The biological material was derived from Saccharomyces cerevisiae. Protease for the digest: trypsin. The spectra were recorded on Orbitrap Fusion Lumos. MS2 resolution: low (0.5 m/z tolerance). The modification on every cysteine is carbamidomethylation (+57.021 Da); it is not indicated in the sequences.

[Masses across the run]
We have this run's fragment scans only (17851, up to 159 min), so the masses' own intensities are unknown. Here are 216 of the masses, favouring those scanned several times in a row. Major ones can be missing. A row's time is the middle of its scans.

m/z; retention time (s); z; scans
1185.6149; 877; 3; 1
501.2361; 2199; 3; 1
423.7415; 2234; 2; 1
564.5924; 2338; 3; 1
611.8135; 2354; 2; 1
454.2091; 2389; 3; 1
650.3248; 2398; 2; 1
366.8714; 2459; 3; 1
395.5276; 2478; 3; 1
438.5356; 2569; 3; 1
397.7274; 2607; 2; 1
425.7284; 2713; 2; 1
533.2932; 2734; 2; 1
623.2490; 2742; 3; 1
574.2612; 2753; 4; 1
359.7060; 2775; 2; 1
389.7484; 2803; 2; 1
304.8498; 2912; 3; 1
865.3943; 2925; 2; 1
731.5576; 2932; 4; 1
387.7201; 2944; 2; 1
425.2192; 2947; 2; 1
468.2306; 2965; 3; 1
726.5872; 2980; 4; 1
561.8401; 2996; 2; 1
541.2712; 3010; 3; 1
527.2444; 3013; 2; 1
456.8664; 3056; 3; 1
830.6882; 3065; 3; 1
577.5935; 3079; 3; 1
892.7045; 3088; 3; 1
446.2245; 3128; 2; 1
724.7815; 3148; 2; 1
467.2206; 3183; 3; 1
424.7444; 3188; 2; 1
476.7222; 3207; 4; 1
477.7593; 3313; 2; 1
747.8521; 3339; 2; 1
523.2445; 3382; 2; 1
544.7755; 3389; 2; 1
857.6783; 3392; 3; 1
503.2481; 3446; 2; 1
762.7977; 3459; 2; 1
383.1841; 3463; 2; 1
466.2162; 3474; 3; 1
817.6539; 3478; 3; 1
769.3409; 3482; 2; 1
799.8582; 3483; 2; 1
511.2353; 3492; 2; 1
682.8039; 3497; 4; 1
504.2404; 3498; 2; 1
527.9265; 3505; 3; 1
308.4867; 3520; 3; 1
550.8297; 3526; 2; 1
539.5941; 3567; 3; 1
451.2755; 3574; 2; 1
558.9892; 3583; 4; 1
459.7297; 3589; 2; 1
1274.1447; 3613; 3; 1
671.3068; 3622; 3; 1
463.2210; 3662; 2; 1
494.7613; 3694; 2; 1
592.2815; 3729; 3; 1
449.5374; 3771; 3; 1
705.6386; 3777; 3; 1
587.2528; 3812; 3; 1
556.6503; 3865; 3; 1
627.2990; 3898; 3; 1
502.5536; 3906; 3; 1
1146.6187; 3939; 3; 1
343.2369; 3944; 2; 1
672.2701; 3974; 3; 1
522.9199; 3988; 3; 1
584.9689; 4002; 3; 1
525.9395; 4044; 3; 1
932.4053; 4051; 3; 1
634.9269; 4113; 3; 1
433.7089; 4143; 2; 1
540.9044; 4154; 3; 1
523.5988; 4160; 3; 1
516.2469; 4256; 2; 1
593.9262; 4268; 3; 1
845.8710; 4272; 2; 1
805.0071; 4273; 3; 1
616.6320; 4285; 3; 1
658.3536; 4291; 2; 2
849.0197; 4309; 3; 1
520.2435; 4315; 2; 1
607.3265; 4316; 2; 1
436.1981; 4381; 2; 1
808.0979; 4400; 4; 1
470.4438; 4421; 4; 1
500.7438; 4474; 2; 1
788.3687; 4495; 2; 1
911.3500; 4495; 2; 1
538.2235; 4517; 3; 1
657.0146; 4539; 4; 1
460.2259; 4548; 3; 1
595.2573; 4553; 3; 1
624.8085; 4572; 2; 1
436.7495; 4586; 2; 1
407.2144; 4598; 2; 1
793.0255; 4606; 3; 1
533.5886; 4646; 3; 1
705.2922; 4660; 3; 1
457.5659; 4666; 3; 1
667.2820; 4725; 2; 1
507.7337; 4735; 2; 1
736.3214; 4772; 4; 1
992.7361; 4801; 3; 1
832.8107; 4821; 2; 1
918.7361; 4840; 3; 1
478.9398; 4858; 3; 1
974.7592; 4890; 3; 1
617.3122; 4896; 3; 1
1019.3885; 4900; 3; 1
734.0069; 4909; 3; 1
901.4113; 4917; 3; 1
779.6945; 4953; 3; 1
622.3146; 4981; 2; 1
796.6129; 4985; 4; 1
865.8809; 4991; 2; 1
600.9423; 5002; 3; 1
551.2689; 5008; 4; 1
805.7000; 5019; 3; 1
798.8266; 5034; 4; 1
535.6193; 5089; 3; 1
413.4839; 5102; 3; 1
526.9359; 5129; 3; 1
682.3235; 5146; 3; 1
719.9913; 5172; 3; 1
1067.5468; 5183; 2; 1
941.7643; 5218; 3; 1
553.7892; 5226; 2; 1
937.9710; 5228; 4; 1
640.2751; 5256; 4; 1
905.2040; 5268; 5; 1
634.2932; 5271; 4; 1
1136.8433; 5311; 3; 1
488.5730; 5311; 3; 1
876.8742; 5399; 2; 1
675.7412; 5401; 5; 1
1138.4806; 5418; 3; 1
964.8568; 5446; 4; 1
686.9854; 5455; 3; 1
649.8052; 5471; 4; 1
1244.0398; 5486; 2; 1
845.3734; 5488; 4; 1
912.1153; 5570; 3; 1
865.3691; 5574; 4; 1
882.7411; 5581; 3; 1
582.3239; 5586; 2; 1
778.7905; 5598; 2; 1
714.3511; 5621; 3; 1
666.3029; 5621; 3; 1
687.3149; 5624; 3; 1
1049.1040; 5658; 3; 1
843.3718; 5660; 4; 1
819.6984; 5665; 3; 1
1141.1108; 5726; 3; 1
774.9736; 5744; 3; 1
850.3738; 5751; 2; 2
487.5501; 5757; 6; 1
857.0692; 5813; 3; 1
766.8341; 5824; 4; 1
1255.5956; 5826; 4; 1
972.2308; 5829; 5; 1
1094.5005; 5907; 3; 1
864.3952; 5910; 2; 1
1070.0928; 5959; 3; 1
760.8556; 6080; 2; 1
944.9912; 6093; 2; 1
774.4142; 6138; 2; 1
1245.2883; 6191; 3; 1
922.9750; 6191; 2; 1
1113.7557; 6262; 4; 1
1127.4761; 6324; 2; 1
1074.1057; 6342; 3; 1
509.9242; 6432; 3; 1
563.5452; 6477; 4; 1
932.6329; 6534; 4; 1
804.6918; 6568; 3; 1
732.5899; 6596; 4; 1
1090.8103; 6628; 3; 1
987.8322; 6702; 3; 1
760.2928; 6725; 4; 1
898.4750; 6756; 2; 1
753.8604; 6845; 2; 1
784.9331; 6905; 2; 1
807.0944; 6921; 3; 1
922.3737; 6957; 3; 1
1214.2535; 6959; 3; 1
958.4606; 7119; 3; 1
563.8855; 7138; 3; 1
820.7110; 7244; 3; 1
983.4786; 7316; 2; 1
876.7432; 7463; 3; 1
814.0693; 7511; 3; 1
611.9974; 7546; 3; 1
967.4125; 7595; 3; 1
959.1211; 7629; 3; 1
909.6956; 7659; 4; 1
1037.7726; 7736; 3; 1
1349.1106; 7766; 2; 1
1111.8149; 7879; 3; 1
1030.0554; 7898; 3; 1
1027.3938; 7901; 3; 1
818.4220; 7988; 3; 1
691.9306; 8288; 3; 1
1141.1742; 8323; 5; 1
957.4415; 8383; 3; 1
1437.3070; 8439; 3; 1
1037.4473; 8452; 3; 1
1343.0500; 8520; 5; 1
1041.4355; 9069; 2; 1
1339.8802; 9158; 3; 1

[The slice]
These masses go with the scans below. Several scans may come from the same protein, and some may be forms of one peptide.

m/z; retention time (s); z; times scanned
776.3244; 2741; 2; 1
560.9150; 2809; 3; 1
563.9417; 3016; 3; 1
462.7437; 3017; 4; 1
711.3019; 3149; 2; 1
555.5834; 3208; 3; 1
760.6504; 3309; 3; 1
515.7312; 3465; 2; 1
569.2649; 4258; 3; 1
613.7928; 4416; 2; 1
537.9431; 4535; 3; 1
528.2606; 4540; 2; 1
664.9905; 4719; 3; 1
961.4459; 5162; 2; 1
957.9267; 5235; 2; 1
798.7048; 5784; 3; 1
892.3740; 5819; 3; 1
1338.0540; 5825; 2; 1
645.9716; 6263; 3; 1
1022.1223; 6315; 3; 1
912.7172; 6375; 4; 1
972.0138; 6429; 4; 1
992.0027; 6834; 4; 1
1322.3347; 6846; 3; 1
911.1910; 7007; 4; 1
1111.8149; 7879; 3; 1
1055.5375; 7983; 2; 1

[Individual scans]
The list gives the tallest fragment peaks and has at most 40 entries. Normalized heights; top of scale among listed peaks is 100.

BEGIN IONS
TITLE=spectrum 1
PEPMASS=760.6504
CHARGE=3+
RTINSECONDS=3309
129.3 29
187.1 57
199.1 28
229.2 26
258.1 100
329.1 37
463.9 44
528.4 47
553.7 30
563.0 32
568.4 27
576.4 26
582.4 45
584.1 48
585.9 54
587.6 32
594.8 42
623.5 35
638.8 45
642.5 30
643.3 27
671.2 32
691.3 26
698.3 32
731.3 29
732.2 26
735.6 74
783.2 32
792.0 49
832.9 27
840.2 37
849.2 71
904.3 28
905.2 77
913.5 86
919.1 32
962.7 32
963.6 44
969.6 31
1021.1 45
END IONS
What it could be: {"AADVENLS(+79.97)DDDEHRQNESR": "98%"}
Annotated peaks: b3 = 258.1; y7(2+) = 463.9; y8(2+) or y13-98(3+) = 528.4; y9(2+) = 585.9; y18-18(3+) or y18-17(3+) = 731.3; y12-98(2+) = 735.6; y13-98(2+) = 792.0; y15(2+) = 962.7

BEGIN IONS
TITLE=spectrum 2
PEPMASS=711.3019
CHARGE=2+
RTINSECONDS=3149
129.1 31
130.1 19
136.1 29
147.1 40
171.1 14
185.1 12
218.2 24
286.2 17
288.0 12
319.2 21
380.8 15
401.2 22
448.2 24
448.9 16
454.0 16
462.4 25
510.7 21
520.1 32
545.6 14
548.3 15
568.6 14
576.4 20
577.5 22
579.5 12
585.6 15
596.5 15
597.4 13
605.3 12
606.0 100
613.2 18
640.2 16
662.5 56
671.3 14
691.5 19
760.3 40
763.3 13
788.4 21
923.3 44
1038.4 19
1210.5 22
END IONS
What it could be: {"LGDDYS(+79.97)DKETAK": "99%"}
Annotated peaks: y1-18 = 129.1; immonium Y = 136.1; y1 = 147.1; b2 = 171.1; y2 = 218.2; b3 = 286.2; y3 = 319.2; y7-98(2+) = 380.8; b4 = 401.2; y4 = 448.2; y8-98(2+) = 462.4; y9-98(2+) = 520.1; y5 = 576.4; y10-98(2+) = 577.5; y11-98(2+) = 606.0; precursor-98(2+) = 662.5; y6 = 691.5; y7-98 = 760.3; y9-98 = 1038.4; y11-98 = 1210.5

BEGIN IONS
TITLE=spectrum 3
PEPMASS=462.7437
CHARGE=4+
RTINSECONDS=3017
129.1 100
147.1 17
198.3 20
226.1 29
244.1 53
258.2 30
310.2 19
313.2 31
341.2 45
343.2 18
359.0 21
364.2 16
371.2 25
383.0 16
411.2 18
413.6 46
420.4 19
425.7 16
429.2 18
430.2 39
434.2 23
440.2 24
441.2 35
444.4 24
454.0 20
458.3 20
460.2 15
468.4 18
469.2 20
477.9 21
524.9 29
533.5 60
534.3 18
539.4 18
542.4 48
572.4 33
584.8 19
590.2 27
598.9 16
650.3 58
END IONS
What it could be: {"RTLSNTGHSEIIKS(+79.97)PK": "99%"}
Annotated peaks: a1 or y1-18 = 129.1; y1 = 147.1; y2-18 = 226.1; y2 = 244.1; b2 = 258.2; y3-98 = 313.2; b3 = 371.2; y3 = 411.2; b8(2+) = 434.2; b4-18 = 440.2; y4-98 or b4-17 = 441.2; b4 = 458.3; b9(2+) = 477.9; b10-18(2+) = 533.5; y4 or y10-98(2+) = 539.4; b10(2+) = 542.4; b5 = 572.4; b11(2+) = 598.9

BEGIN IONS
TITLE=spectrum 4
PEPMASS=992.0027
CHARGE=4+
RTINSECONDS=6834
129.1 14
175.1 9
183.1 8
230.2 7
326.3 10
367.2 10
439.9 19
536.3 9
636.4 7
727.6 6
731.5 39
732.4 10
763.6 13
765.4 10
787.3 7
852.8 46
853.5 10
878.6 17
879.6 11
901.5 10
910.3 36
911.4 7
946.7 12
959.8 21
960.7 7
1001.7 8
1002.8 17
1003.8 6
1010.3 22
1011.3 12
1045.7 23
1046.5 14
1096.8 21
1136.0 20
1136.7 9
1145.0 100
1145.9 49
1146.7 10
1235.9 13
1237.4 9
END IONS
What it could be: {"TKPLPVEPAS(+79.97)PSIS(+79.97)LPTATVDNQPSGQVDSRPLHIR": "40%", "TKPLPVEPAS(+79.97)PS(+79.97)ISLPTATVDNQPSGQVDSRPLHIR": "30%", "TKPLPVEPAS(+79.97)PSISLPT(+79.97)ATVDNQPSGQVDSRPLHIR": "10%", "TKPLPVEPASPS(+79.97)IS(+79.97)LPTATVDNQPSGQVDSRPLHIR": "5%"}
The site of the modification is ambiguous.
Annotated peaks for the first candidate: y1 = 175.1; b2 = 230.2; y7(2+) = 439.9; b6 = 636.4; y21(3+) = 763.6; b7 = 765.4; y15(2+) = 852.8; y7 = 878.6; y7 13C = 879.6; y16(2+) = 910.3; y17(2+) = 959.8; y28-98(3+) or b10-98 = 1002.8; y18(2+) = 1010.3; y19(2+) = 1045.7; y21(2+) = 1145.0; y23-98(2+) = 1235.9

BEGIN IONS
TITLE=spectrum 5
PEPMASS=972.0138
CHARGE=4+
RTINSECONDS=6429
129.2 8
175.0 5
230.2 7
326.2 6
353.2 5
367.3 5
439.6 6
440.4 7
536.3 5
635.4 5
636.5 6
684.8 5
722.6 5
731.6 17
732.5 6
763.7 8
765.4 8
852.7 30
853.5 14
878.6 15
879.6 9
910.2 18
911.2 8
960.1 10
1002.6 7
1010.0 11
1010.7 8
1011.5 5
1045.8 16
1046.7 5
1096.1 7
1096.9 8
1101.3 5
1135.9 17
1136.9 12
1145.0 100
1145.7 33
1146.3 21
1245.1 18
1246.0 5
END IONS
What it could be: {"TKPLPVEPAS(+79.97)PSISLPTATVDNQPSGQVDSRPLHIR": "75%", "TKPLPVEPASPS(+79.97)ISLPTATVDNQPSGQVDSRPLHIR": "10%", "TKPLPVEPASPSIS(+79.97)LPTATVDNQPSGQVDSRPLHIR": "5%"}
The site of the modification is ambiguous.
Annotated peaks for the first candidate: y1 = 175.0; b2 = 230.2; b4 = 440.4; y5 = 635.4; b6 = 636.5; y13(2+) = 731.6; y21(3+) = 763.7; b7 = 765.4; y15(2+) = 852.7; y7 = 878.6; y7 13C = 879.6; y16(2+) = 910.2; b10-98 = 1002.6; y18(2+) = 1010.0; y19(2+) = 1045.8; y20(2+) = 1096.1; y21-18(2+) or y21-17(2+) = 1135.9; y21(2+) = 1145.0; y23(2+) = 1245.1

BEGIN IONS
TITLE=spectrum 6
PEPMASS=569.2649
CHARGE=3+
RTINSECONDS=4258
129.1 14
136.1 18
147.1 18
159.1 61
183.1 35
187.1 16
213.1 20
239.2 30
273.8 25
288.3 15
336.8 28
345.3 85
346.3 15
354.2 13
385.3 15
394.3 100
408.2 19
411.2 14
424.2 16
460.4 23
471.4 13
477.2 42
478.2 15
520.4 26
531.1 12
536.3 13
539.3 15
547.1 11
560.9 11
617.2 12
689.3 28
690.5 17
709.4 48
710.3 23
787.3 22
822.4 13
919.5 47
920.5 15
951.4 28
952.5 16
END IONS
What it could be: {"RNHS(+79.97)PDPIGIDNYK": "99%"}
Annotated peaks: a1 or y1-18 = 129.1; y1 = 147.1; b4-98(2+) = 239.2; b4(2+) = 288.3; b5(2+) = 336.8; b6-98(2+) = 345.3; b6(2+) = 394.3; b3 = 408.2; y3 = 424.2; y8(2+) = 460.4; b4-98 = 477.2; b4-98 13C = 478.2; y4 = 539.3; b6-98 = 689.3; y6 = 709.4; y6 13C = 710.3; b6 = 787.3; y7 = 822.4; y8 = 919.5; y8 13C = 920.5

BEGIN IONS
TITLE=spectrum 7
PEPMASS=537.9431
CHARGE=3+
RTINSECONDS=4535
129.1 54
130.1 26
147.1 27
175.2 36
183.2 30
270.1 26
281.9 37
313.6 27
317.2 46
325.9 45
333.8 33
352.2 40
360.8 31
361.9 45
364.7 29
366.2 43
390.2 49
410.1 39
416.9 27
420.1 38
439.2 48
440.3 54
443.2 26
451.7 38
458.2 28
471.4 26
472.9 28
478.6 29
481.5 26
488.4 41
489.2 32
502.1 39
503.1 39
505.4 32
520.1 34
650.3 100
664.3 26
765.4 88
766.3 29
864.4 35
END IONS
What it could be: {"RKS(+79.97)PQAVDFLSQR": "99%"}
Annotated peaks: a1 = 129.1; y1 = 175.2; b6-98(2+) or y5(2+) = 325.9; y3 = 390.2; b8-18(2+) = 472.9; b8(2+) = 481.5; precursor-98(3+) = 505.4; y5 = 650.3; y11(2+) = 664.3; y6 = 765.4; y6 13C = 766.3; y7 = 864.4

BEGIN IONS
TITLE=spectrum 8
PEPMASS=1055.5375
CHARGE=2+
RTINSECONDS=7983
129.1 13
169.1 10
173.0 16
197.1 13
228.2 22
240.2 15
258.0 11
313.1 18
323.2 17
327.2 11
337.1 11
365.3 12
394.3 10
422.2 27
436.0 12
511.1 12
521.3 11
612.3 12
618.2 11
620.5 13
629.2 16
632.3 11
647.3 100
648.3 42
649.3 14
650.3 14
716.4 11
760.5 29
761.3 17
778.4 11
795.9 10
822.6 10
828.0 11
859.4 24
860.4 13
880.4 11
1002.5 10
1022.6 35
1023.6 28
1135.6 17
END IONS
What it could be: {"VQES(+79.97)PSGPLIYVLPQSSTK": "70%", "VQESPS(+79.97)GPLIYVLPQSSTK": "15%"}
The site of the modification is ambiguous.
Annotated peaks for the first candidate: y1-18 = 129.1; b2 = 228.2; y4 = 422.2; y6-18 = 629.2; y6 = 647.3; y6 13C = 648.3; y7 = 760.5; y7 13C = 761.3; y8 = 859.4; y8 13C = 860.4; y9 = 1022.6; y9 13C = 1023.6; y10 = 1135.6

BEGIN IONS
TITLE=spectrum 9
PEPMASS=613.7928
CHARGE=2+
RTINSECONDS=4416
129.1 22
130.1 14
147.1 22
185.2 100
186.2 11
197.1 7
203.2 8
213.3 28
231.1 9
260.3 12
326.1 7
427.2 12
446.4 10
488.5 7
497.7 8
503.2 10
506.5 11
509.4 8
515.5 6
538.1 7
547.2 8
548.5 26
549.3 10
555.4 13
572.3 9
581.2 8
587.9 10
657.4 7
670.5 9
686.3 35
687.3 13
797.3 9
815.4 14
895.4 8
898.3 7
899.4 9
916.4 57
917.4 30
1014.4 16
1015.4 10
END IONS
What it could be: {"VLTENS(+79.97)NELK": "95%"}
Annotated peaks: y1-18 = 129.1; y1 = 147.1; a2 = 185.2; b2 = 213.3; y2 = 260.3; y4 = 503.2; y9-98(2+) = 515.5; y9-18(2+) = 555.4; y5-98 = 572.3; y5 = 670.5; y6-98 = 686.3; y6-98 13C = 687.3; y7-98 = 815.4; y7-18 = 895.4; y8-98 = 916.4; y8-98 13C = 917.4; y8 = 1014.4; y8 13C = 1015.4

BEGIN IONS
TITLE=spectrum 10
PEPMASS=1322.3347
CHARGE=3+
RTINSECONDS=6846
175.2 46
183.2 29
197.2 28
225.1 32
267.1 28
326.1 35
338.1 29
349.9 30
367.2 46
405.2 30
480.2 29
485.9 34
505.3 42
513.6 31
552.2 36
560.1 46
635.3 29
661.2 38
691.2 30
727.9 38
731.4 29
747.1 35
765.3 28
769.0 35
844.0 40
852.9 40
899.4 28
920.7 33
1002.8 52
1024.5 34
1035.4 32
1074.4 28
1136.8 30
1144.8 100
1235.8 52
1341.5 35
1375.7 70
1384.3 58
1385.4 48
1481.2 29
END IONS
What it could be: {"TKPLPVEPAS(+79.97)PSIS(+79.97)LPTATVDNQPSGQVDSRPLHIR": "40%", "TKPLPVEPAS(+79.97)PS(+79.97)ISLPTATVDNQPSGQVDSRPLHIR": "20%", "TKPLPVEPASPS(+79.97)IS(+79.97)LPTATVDNQPSGQVDSRPLHIR": "5%", "TKPLPVEPAS(+79.97)PSISLPT(+79.97)ATVDNQPSGQVDSRPLHIR": "5%"}
The site of the modification is ambiguous.
Annotated peaks for the first candidate: y1 = 175.2; y5 = 635.3; y20(3+) or y13(2+) = 731.4; b7 = 765.3; b19(2+) = 1024.5; y28(3+) = 1035.4; b20(2+) = 1074.4; y21(2+) = 1144.8; y23-98(2+) = 1235.8; y24(2+) = 1341.5; y26-98(2+) or y25(2+) = 1384.3

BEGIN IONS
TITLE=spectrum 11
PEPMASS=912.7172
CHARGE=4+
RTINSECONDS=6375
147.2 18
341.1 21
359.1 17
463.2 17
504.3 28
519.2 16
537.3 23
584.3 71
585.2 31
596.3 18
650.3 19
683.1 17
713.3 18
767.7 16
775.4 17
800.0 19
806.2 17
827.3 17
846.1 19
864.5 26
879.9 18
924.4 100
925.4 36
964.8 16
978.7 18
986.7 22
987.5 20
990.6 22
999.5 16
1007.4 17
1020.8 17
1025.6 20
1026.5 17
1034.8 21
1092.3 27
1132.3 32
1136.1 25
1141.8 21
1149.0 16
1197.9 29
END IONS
What it could be: {"EGS(+79.97)PAILTTGKPSSRPQDAPPLIVETPNEPGAPSR as its M+1 isotope": "35%", "EGS(+79.97)PALLTTGKPSSRPQDAPPLIVETPNEPGAPSR as its M+1 isotope": "35%", "EGSPAILTTGKPSS(+79.97)RPQDAPPLIVETPNEPGAPSR as its M+1 isotope": "5%", "EGSPAILTTGKPS(+79.97)SRPQDAPPLIVETPNEPGAPSR as its M+1 isotope": "5%"}
Annotated peaks for the first candidate: y3-18 = 341.1; y3 = 359.1; b11-98(2+) = 519.2; b6-98 = 537.3; y6 = 584.3; y6 13C = 585.2; b7-98 = 650.3; y7 = 713.3; y8 = 827.3; y9 = 924.4; y9 13C = 925.4; b19-18(2+) = 978.7; b10 = 1007.4; y10 = 1025.6; b22-98(2+) = 1092.3; b22-18(2+) = 1132.3; b23(2+) = 1197.9

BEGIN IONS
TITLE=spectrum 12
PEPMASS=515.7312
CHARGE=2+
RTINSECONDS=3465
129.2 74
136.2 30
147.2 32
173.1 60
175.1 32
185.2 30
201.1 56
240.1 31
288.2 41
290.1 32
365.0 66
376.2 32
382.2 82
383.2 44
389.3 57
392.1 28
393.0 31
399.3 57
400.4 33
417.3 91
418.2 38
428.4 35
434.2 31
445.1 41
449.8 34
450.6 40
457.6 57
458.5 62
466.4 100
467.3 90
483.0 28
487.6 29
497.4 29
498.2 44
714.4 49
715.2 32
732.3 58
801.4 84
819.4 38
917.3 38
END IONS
What it could be: {"ISSDLSS(+79.97)NK": "65%", "ISSDLS(+79.97)SNK": "20%"}
The site of the modification is ambiguous.
Annotated peaks for the first candidate: y1-18 = 129.2; y1 = 147.2; a2 = 173.1; b2 = 201.1; b3 = 288.2; y4-98 = 417.3; y3 = 428.4; y7-98 = 732.3; y8-98 = 819.4; y8 = 917.3

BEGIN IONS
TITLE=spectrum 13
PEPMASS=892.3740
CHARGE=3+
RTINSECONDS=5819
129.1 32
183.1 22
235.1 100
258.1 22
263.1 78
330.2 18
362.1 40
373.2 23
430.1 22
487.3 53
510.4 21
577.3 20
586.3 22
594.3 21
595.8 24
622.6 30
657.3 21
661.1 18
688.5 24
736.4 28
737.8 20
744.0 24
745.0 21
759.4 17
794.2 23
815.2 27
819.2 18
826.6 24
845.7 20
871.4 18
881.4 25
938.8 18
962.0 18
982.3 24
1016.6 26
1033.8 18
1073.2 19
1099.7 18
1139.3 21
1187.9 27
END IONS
What it could be: {"DFVALS(+79.97)DDEDEDGKQNCAVGGPEK": "99%"}
Annotated peaks: y1-18 = 129.1; a2 = 235.1; y2-18 = 258.1; b2 = 263.1; b3 = 362.1; y3 = 373.2; y4 = 430.1; y5 = 487.3; y6 = 586.3; y11(2+) or b10(2+) = 594.3; y12(2+) = 622.6; y7 = 657.3; y18(2+) = 982.3; y19-98(2+) = 1016.6; y20-98(2+) = 1073.2

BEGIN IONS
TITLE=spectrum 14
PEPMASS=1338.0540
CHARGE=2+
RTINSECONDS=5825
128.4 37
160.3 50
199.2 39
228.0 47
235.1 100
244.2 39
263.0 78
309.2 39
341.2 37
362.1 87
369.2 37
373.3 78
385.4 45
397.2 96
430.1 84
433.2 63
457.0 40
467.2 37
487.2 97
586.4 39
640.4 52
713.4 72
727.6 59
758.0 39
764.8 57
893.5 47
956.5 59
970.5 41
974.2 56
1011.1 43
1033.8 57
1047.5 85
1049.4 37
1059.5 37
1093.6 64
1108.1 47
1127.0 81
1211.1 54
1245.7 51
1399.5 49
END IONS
The same neutral mass as scan 13, at another charge and at about the same time. Recurring here: scan 13's b2, b3, y3, y4, y5 and y6.
What it could be: {"DFVALS(+79.97)DDEDEDGKQNCAVGGPEK": "90%"}
Annotated peaks: a2 = 235.1; b2 = 263.0; b3 = 362.1; y3 = 373.3; y4 = 430.1; b4 = 433.2; y5 = 487.2; y6 = 586.4; b6 = 713.4; b9-98 = 974.2; y10 = 1059.5

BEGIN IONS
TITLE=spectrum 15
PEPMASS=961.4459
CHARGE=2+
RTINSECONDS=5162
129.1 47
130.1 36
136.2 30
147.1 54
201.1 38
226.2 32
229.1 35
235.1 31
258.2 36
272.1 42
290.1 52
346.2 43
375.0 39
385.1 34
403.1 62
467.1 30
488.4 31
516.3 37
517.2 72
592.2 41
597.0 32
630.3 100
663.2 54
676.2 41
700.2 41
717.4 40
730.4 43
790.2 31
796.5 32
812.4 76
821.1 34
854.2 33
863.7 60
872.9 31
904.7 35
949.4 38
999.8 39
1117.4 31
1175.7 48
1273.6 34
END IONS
What it could be: {"ISSDLS(+79.97)S(+79.97)NKTVLGNAQK": "30%", "ISSDLSS(+79.97)NKT(+79.97)VLGNAQK": "30%", "ISSDLS(+79.97)SNKT(+79.97)VLGNAQK": "20%"}
The site of the modification is ambiguous.
Annotated peaks for the first candidate: y1-18 = 129.1; y1 = 147.1; b2 = 201.1; y3 = 346.2; b4-18 = 385.1; b4 = 403.1; b5 = 516.3; y5 = 517.2; y6 = 630.3

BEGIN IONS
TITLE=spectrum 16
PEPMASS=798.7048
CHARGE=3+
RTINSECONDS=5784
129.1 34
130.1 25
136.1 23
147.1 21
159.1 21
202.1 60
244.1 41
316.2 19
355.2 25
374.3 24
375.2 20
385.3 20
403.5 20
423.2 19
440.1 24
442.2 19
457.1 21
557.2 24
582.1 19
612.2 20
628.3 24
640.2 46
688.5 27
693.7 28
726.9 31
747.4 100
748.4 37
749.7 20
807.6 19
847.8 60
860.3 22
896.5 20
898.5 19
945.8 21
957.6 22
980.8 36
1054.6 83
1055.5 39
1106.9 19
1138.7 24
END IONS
What it could be: {"SNNWTPGEASDT(+79.97)PPLPPHATPK": "60%", "SNNWTPGEAS(+79.97)DTPPLPPHATPK": "25%", "SNNWT(+79.97)PGEASDTPPLPPHATPK": "5%"}
The site of the modification is ambiguous.
Annotated peaks for the first candidate: y1-18 = 129.1; y1 = 147.1; immonium W = 159.1; b2 = 202.1; y2 = 244.1; b3 = 316.2; y7(2+) = 374.3; y19(3+) = 693.7; y7 = 747.4; y7 13C = 748.4; y16(2+) = 847.8; y17(2+) = 896.5; y9 = 957.6; y10 = 1054.6; y10 13C = 1055.5

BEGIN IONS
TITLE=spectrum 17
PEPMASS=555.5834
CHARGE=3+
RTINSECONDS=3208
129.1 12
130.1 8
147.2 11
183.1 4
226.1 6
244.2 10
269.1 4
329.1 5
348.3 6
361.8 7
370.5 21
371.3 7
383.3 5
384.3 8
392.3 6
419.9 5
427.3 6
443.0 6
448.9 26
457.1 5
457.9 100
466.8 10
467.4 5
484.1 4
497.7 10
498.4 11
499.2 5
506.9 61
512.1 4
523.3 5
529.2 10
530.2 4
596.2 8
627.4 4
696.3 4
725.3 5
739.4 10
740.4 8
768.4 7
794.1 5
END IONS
What it could be: {"RS(+79.97)SANESNPLHMNK": "65%", "RSS(+79.97)ANESNPLHMNK": "30%"}
The site of the modification is ambiguous.
Annotated peaks for the first candidate: a1 or y1-18 = 129.1; y1 = 147.2; b2-98 = 226.1; y2-17 = 244.2; y6(2+) = 370.5; b4-98 = 384.3; y3 = 392.3; y7(2+) = 427.3; b13(3+) = 506.9; y4 = 529.2; y4 13C = 530.2; b5 = 596.2; b6-98 = 627.4; b6 = 725.3; y6 = 739.4

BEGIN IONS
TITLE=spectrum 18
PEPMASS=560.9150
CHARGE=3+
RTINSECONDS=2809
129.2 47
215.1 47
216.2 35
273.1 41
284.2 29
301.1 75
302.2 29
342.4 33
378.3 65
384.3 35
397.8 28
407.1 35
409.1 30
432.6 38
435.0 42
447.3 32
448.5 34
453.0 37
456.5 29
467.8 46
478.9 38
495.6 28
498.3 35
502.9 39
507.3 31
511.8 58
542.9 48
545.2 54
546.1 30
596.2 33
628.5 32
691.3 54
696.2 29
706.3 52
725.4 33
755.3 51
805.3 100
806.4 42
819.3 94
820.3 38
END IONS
What it could be: {"RSS(+79.97)ANESNPLHM(+15.99)NK": "50%", "RS(+79.97)SANESNPLHM(+15.99)NK": "45%"}
The site of the modification is ambiguous.
Annotated peaks for the first candidate: a1 or y1-18 = 129.2; b4-98 = 384.3; b7-18(2+) = 397.8; b7(2+) = 407.1; y8(2+) = 478.9; b5-98 = 498.3; y4 = 545.2; b5 = 596.2; b6 = 725.4; y6 = 755.3

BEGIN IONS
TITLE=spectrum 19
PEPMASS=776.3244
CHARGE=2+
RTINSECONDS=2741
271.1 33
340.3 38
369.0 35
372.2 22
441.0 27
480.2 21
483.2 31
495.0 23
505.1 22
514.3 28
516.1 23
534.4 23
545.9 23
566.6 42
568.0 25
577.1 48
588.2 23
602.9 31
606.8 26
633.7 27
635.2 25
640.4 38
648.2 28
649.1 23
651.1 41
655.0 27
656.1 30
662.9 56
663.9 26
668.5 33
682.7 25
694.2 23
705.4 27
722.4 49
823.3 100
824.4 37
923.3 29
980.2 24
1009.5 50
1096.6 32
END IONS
What it could be: {"S(+79.97)SSNSSVTSTGQSSR": "35%", "SSS(+79.97)NSSVTSTGQSSR": "35%", "SS(+79.97)SNSSVTSTGQSSR": "25%"}
The site of the modification is ambiguous.
Annotated peaks for the first candidate: y5 = 534.4; y6 = 635.2; y7-17 = 705.4; y7 = 722.4; y8 = 823.3; y8 13C = 824.4; y10 = 1009.5; y11 = 1096.6

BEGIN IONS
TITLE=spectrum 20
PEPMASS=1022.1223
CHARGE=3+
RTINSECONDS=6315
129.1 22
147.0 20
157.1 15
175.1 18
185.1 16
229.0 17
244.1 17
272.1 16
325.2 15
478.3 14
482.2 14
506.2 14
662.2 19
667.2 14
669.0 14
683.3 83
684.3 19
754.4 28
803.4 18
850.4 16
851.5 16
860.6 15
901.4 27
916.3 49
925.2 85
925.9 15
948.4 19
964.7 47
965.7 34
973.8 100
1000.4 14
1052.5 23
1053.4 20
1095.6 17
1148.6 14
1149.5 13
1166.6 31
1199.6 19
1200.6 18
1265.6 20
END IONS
What it could be: {"LASASS(+79.97)SLTHNDLMNNEFSDSTNNSSLK": "30%", "LASASSS(+79.97)LTHNDLMNNEFSDSTNNSSLK": "20%", "LASAS(+79.97)SSLTHNDLMNNEFSDSTNNSSLK": "20%", "LAS(+79.97)ASSSLTHNDLMNNEFSDSTNNSSLK": "10%"}
The site of the modification is ambiguous.
Annotated peaks for the first candidate: y1-18 = 129.1; y1 = 147.0; a2 = 157.1; b2 = 185.1; a3 = 244.1; b3 = 272.1; b4-18 = 325.2; y6 = 662.2; y8 = 850.4; y16(2+) = 901.4; y9-17 = 948.4; y10 = 1052.5; b12-98 = 1166.6; y11 = 1199.6; y11 13C = 1200.6

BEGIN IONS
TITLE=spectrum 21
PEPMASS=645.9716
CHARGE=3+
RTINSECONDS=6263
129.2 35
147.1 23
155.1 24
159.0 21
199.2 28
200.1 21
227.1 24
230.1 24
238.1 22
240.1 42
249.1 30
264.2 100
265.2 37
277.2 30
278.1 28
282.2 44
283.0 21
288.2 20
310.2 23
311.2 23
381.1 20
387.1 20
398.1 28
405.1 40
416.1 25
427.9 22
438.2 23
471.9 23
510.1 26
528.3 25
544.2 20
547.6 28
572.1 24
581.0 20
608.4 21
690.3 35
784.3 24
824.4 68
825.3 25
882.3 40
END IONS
What it could be: {"KTS(+79.97)IQDEMVGSLEQYK": "80%", "KT(+79.97)SIQDEMVGSLEQYK": "15%"}
The site of the modification is ambiguous.
Annotated peaks for the first candidate: y1 = 147.1; b3(2+) = 199.2; b2 = 230.1; y2 = 310.2; y3 = 438.2; b4 = 510.1; y9(2+) = 528.3; b7-98 = 784.3; y7 = 824.4; y7 13C = 825.3; b7 = 882.3

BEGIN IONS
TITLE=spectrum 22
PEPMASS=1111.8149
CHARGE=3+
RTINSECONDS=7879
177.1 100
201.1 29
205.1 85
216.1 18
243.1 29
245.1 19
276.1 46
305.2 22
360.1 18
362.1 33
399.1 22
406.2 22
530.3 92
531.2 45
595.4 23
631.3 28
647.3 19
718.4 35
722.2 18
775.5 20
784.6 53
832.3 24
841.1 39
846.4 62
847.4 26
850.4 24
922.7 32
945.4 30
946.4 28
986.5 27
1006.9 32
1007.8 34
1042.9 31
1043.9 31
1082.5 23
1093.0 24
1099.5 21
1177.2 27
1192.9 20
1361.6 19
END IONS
What it could be: {"GFAEDGDEDDVLEYIGS(+79.97)ETEHVQSTPAGGTK": "60%", "GFAEDGDEDDVLEYIGSET(+79.97)EHVQSTPAGGTK": "35%"}
The site of the modification is ambiguous.
Annotated peaks for the first candidate: a2 = 177.1; b2 = 205.1; b3 = 276.1; y3 = 305.2; y4 = 362.1; y6 = 530.3; y7 = 631.3; y8 = 718.4; y16-98(2+) = 784.6; y17-98(2+) = 841.1; y9 = 846.4; y9 13C = 847.4; y18-98(2+) = 922.7; y10 = 945.4; y11 = 1082.5

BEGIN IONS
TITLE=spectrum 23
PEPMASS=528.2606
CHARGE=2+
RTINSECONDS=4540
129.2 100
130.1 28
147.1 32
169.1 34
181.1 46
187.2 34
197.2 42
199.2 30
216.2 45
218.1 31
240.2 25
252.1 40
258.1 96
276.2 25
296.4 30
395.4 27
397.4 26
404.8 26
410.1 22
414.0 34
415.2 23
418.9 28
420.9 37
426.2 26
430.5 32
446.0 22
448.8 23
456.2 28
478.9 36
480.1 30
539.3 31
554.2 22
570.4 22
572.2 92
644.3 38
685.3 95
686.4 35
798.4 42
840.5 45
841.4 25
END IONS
What it could be: unknown

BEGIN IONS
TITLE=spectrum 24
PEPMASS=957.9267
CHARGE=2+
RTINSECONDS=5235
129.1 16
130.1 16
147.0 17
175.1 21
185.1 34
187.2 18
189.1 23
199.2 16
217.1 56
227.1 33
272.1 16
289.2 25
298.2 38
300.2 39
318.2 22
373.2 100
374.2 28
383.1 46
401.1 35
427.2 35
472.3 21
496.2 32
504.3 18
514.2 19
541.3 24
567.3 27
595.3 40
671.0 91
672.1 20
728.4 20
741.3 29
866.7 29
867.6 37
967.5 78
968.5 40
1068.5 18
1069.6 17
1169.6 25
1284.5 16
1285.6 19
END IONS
What it could be: {"SETTLDTTPEAES(+79.97)VPEK as its M+1 isotope": "99%"}
Annotated peaks: y1-18 = 129.1; y1-17 = 130.1; y1 = 147.0; a2 = 189.1; b2-18 = 199.2; b2 = 217.1; b3-18 = 300.2; b3 = 318.2; y3 = 373.2; y3 13C = 374.2; b4-18 = 401.1; y4 = 472.3; a5 = 504.3; b5-18 = 514.2; y5-98 = 541.3; y7-98 = 741.3; y9-98 = 967.5; y8 = 968.5; y10-98 = 1068.5; y11-98 = 1169.6; y12-98 = 1284.5

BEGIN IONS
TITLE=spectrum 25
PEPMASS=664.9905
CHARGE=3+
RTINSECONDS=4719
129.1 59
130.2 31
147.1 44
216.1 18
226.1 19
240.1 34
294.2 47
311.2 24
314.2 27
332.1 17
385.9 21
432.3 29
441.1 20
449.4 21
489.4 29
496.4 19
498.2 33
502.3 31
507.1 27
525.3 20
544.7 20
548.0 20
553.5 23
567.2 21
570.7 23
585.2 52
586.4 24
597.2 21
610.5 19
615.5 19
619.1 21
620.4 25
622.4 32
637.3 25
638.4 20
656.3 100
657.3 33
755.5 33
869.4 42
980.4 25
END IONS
What it could be: {"KRSDVS(+79.97)QNQNVASGFFK as its M+1 isotope": "85%", "KRS(+79.97)DVSQNQNVASGFFK as its M+1 isotope": "15%"}
The site of the modification is ambiguous.
Annotated peaks for the first candidate: y1-18 = 129.1; y1 = 147.1; y2 = 294.2; y3 or b7(2+) = 441.1; b8-98(2+) = 449.4; b8-18(2+) = 489.4; y4 or b8(2+) = 498.2; y5-18 or b15(3+) = 567.2; b10-98(2+) = 570.7; y5 = 585.2; y11(2+) = 620.4; y16(3+) = 622.4; y6 = 656.3; y6 13C = 657.3; y7 = 755.5; y8 = 869.4

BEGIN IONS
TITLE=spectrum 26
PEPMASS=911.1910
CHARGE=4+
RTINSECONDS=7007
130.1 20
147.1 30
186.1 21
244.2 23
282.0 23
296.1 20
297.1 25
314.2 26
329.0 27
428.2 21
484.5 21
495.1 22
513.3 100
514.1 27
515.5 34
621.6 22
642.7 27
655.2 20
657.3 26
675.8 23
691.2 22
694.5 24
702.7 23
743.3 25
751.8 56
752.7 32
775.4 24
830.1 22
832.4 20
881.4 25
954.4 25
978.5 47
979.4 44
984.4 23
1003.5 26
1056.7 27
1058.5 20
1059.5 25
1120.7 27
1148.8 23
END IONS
What it could be: {"NVDAPVTADTPPAQTFTPSEVPPSTPQQSS(+79.97)PPTAK as its M+1 isotope": "45%", "NVDAPVTADTPPAQTFTPSEVPPSTPQQS(+79.97)SPPTAK as its M+1 isotope": "10%"}
The site of the modification is ambiguous.
Annotated peaks for the first candidate: y1-17 = 130.1; y1 = 147.1; a2 = 186.1; b3 = 329.0; y5 = 513.3; y5 13C = 514.1; y14(2+) = 751.8; b10 = 984.4

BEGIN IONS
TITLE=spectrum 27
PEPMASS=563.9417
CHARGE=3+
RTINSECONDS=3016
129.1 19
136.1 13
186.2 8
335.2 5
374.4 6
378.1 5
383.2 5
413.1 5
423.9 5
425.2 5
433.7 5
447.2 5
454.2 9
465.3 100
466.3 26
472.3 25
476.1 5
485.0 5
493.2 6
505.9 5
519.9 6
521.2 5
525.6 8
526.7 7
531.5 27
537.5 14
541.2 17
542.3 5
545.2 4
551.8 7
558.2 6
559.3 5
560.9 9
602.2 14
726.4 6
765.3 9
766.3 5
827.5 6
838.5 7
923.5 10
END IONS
What it could be: {"RPSSSSYTGKS(+79.97)PLSR": "85%"}
Annotated peaks: a1 = 129.1; immonium Y = 136.1; y6-98(2+) = 335.2; b7(2+) = 383.2; b8(2+) = 433.7; y4-18 or y8-18(2+) = 454.2; y4 = 472.3; precursor-98(3+) = 531.5; y5-98 = 541.2; y5-98 13C = 542.3; b11-98(2+) = 560.9; b6 = 602.2; y7-98 = 726.4; b7 = 765.3; b7 13C = 766.3; y8-98 = 827.5; b9 = 923.5

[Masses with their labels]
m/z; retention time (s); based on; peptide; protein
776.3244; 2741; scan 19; S(+79.97)SSNSSVTSTGQSSR (site uncertain); TMC1
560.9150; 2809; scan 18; RSS(+79.97)ANESNPLHM(+15.99)NK (site uncertain); KSP1
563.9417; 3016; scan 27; RPSSSSYTGKS(+79.97)PLSR; KSP1
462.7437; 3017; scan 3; RTLSNTGHSEIIKS(+79.97)PK; YHP1
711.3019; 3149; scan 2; LGDDYS(+79.97)DKETAK; BUD3
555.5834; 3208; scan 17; RS(+79.97)SANESNPLHMNK (site uncertain); KSP1
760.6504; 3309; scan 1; AADVENLS(+79.97)DDDEHRQNESR; BUD3
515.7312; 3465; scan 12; ISSDLSS(+79.97)NK (site uncertain); BUD3
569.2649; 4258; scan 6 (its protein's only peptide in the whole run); RNHS(+79.97)PDPIGIDNYK; YPL071C (rests on one peptide)
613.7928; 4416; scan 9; VLTENS(+79.97)NELK; BUD3
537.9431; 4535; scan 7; RKS(+79.97)PQAVDFLSQR; YHP1
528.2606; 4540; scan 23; unknown; -
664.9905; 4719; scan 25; KRSDVS(+79.97)QNQNVASGFFK as its M+1 isotope (site uncertain); KSP1
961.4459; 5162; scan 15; ISSDLS(+79.97)S(+79.97)NKTVLGNAQK (site uncertain); BUD3
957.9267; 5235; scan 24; SETTLDTTPEAES(+79.97)VPEK as its M+1 isotope; SEC21
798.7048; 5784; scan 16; SNNWTPGEASDT(+79.97)PPLPPHATPK (site uncertain); SYP1
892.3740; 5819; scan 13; DFVALS(+79.97)DDEDEDGKQNCAVGGPEK; BUD3
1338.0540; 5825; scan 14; DFVALS(+79.97)DDEDEDGKQNCAVGGPEK; BUD3
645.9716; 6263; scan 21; KTS(+79.97)IQDEMVGSLEQYK (site uncertain); KSP1
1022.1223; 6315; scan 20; LASASS(+79.97)SLTHNDLMNNEFSDSTNNSSLK (only a guess); SYP1, if the peptide is right
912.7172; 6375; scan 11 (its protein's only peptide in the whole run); EGS(+79.97)PAILTTGKPSSRPQDAPPLIVETPNEPGAPSR as its M+1 isotope (only a guess); UBP13, if the peptide is right (rests on one peptide)
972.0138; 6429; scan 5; TKPLPVEPAS(+79.97)PSISLPTATVDNQPSGQVDSRPLHIR (site uncertain); SYP1
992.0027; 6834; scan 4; TKPLPVEPAS(+79.97)PSIS(+79.97)LPTATVDNQPSGQVDSRPLHIR (site uncertain); SYP1
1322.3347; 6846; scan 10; TKPLPVEPAS(+79.97)PSIS(+79.97)LPTATVDNQPSGQVDSRPLHIR (only a guess); SYP1, if the peptide is right
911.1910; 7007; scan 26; NVDAPVTADTPPAQTFTPSEVPPSTPQQSS(+79.97)PPTAK as its M+1 isotope (only a guess); SYP1, if the peptide is right
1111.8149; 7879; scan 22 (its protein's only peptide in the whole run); GFAEDGDEDDVLEYIGS(+79.97)ETEHVQSTPAGGTK (site uncertain); ATG3 (rests on one peptide)
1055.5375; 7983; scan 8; VQES(+79.97)PSGPLIYVLPQSSTK (site uncertain); BUD3

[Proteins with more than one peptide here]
- Scans 1, 2, 8, 9, 12, 13, 14 and 15: 7 peptides of Bud site selection protein 3 (BUD3, P25558). These scans cover residues 1068-1086, 1155-1164, 1178-1189, 1495-1530 and 1609-1632 of its 1636 residues.
- Scans 3 and 7: 2 peptides of Homeobox protein YHP1 (YHP1, Q04116). These scans cover residues 71-83 and 312-327 of its 353 residues.
- Scans 4, 5 and 16: 2 peptides of Suppressor of yeast profilin deletion (SYP1, P25623). These scans cover residues 405-426 and 487-522 of its 870 residues. Scans 10, 20 and 26 may belong here too.
- Scans 17, 18, 21, 25 and 27: 4 peptides of Serine/threonine-protein kinase KSP1 (KSP1, P38691). These scans cover residues 414-430, 589-603, 882-895 and 1004-1019 of its 1029 residues.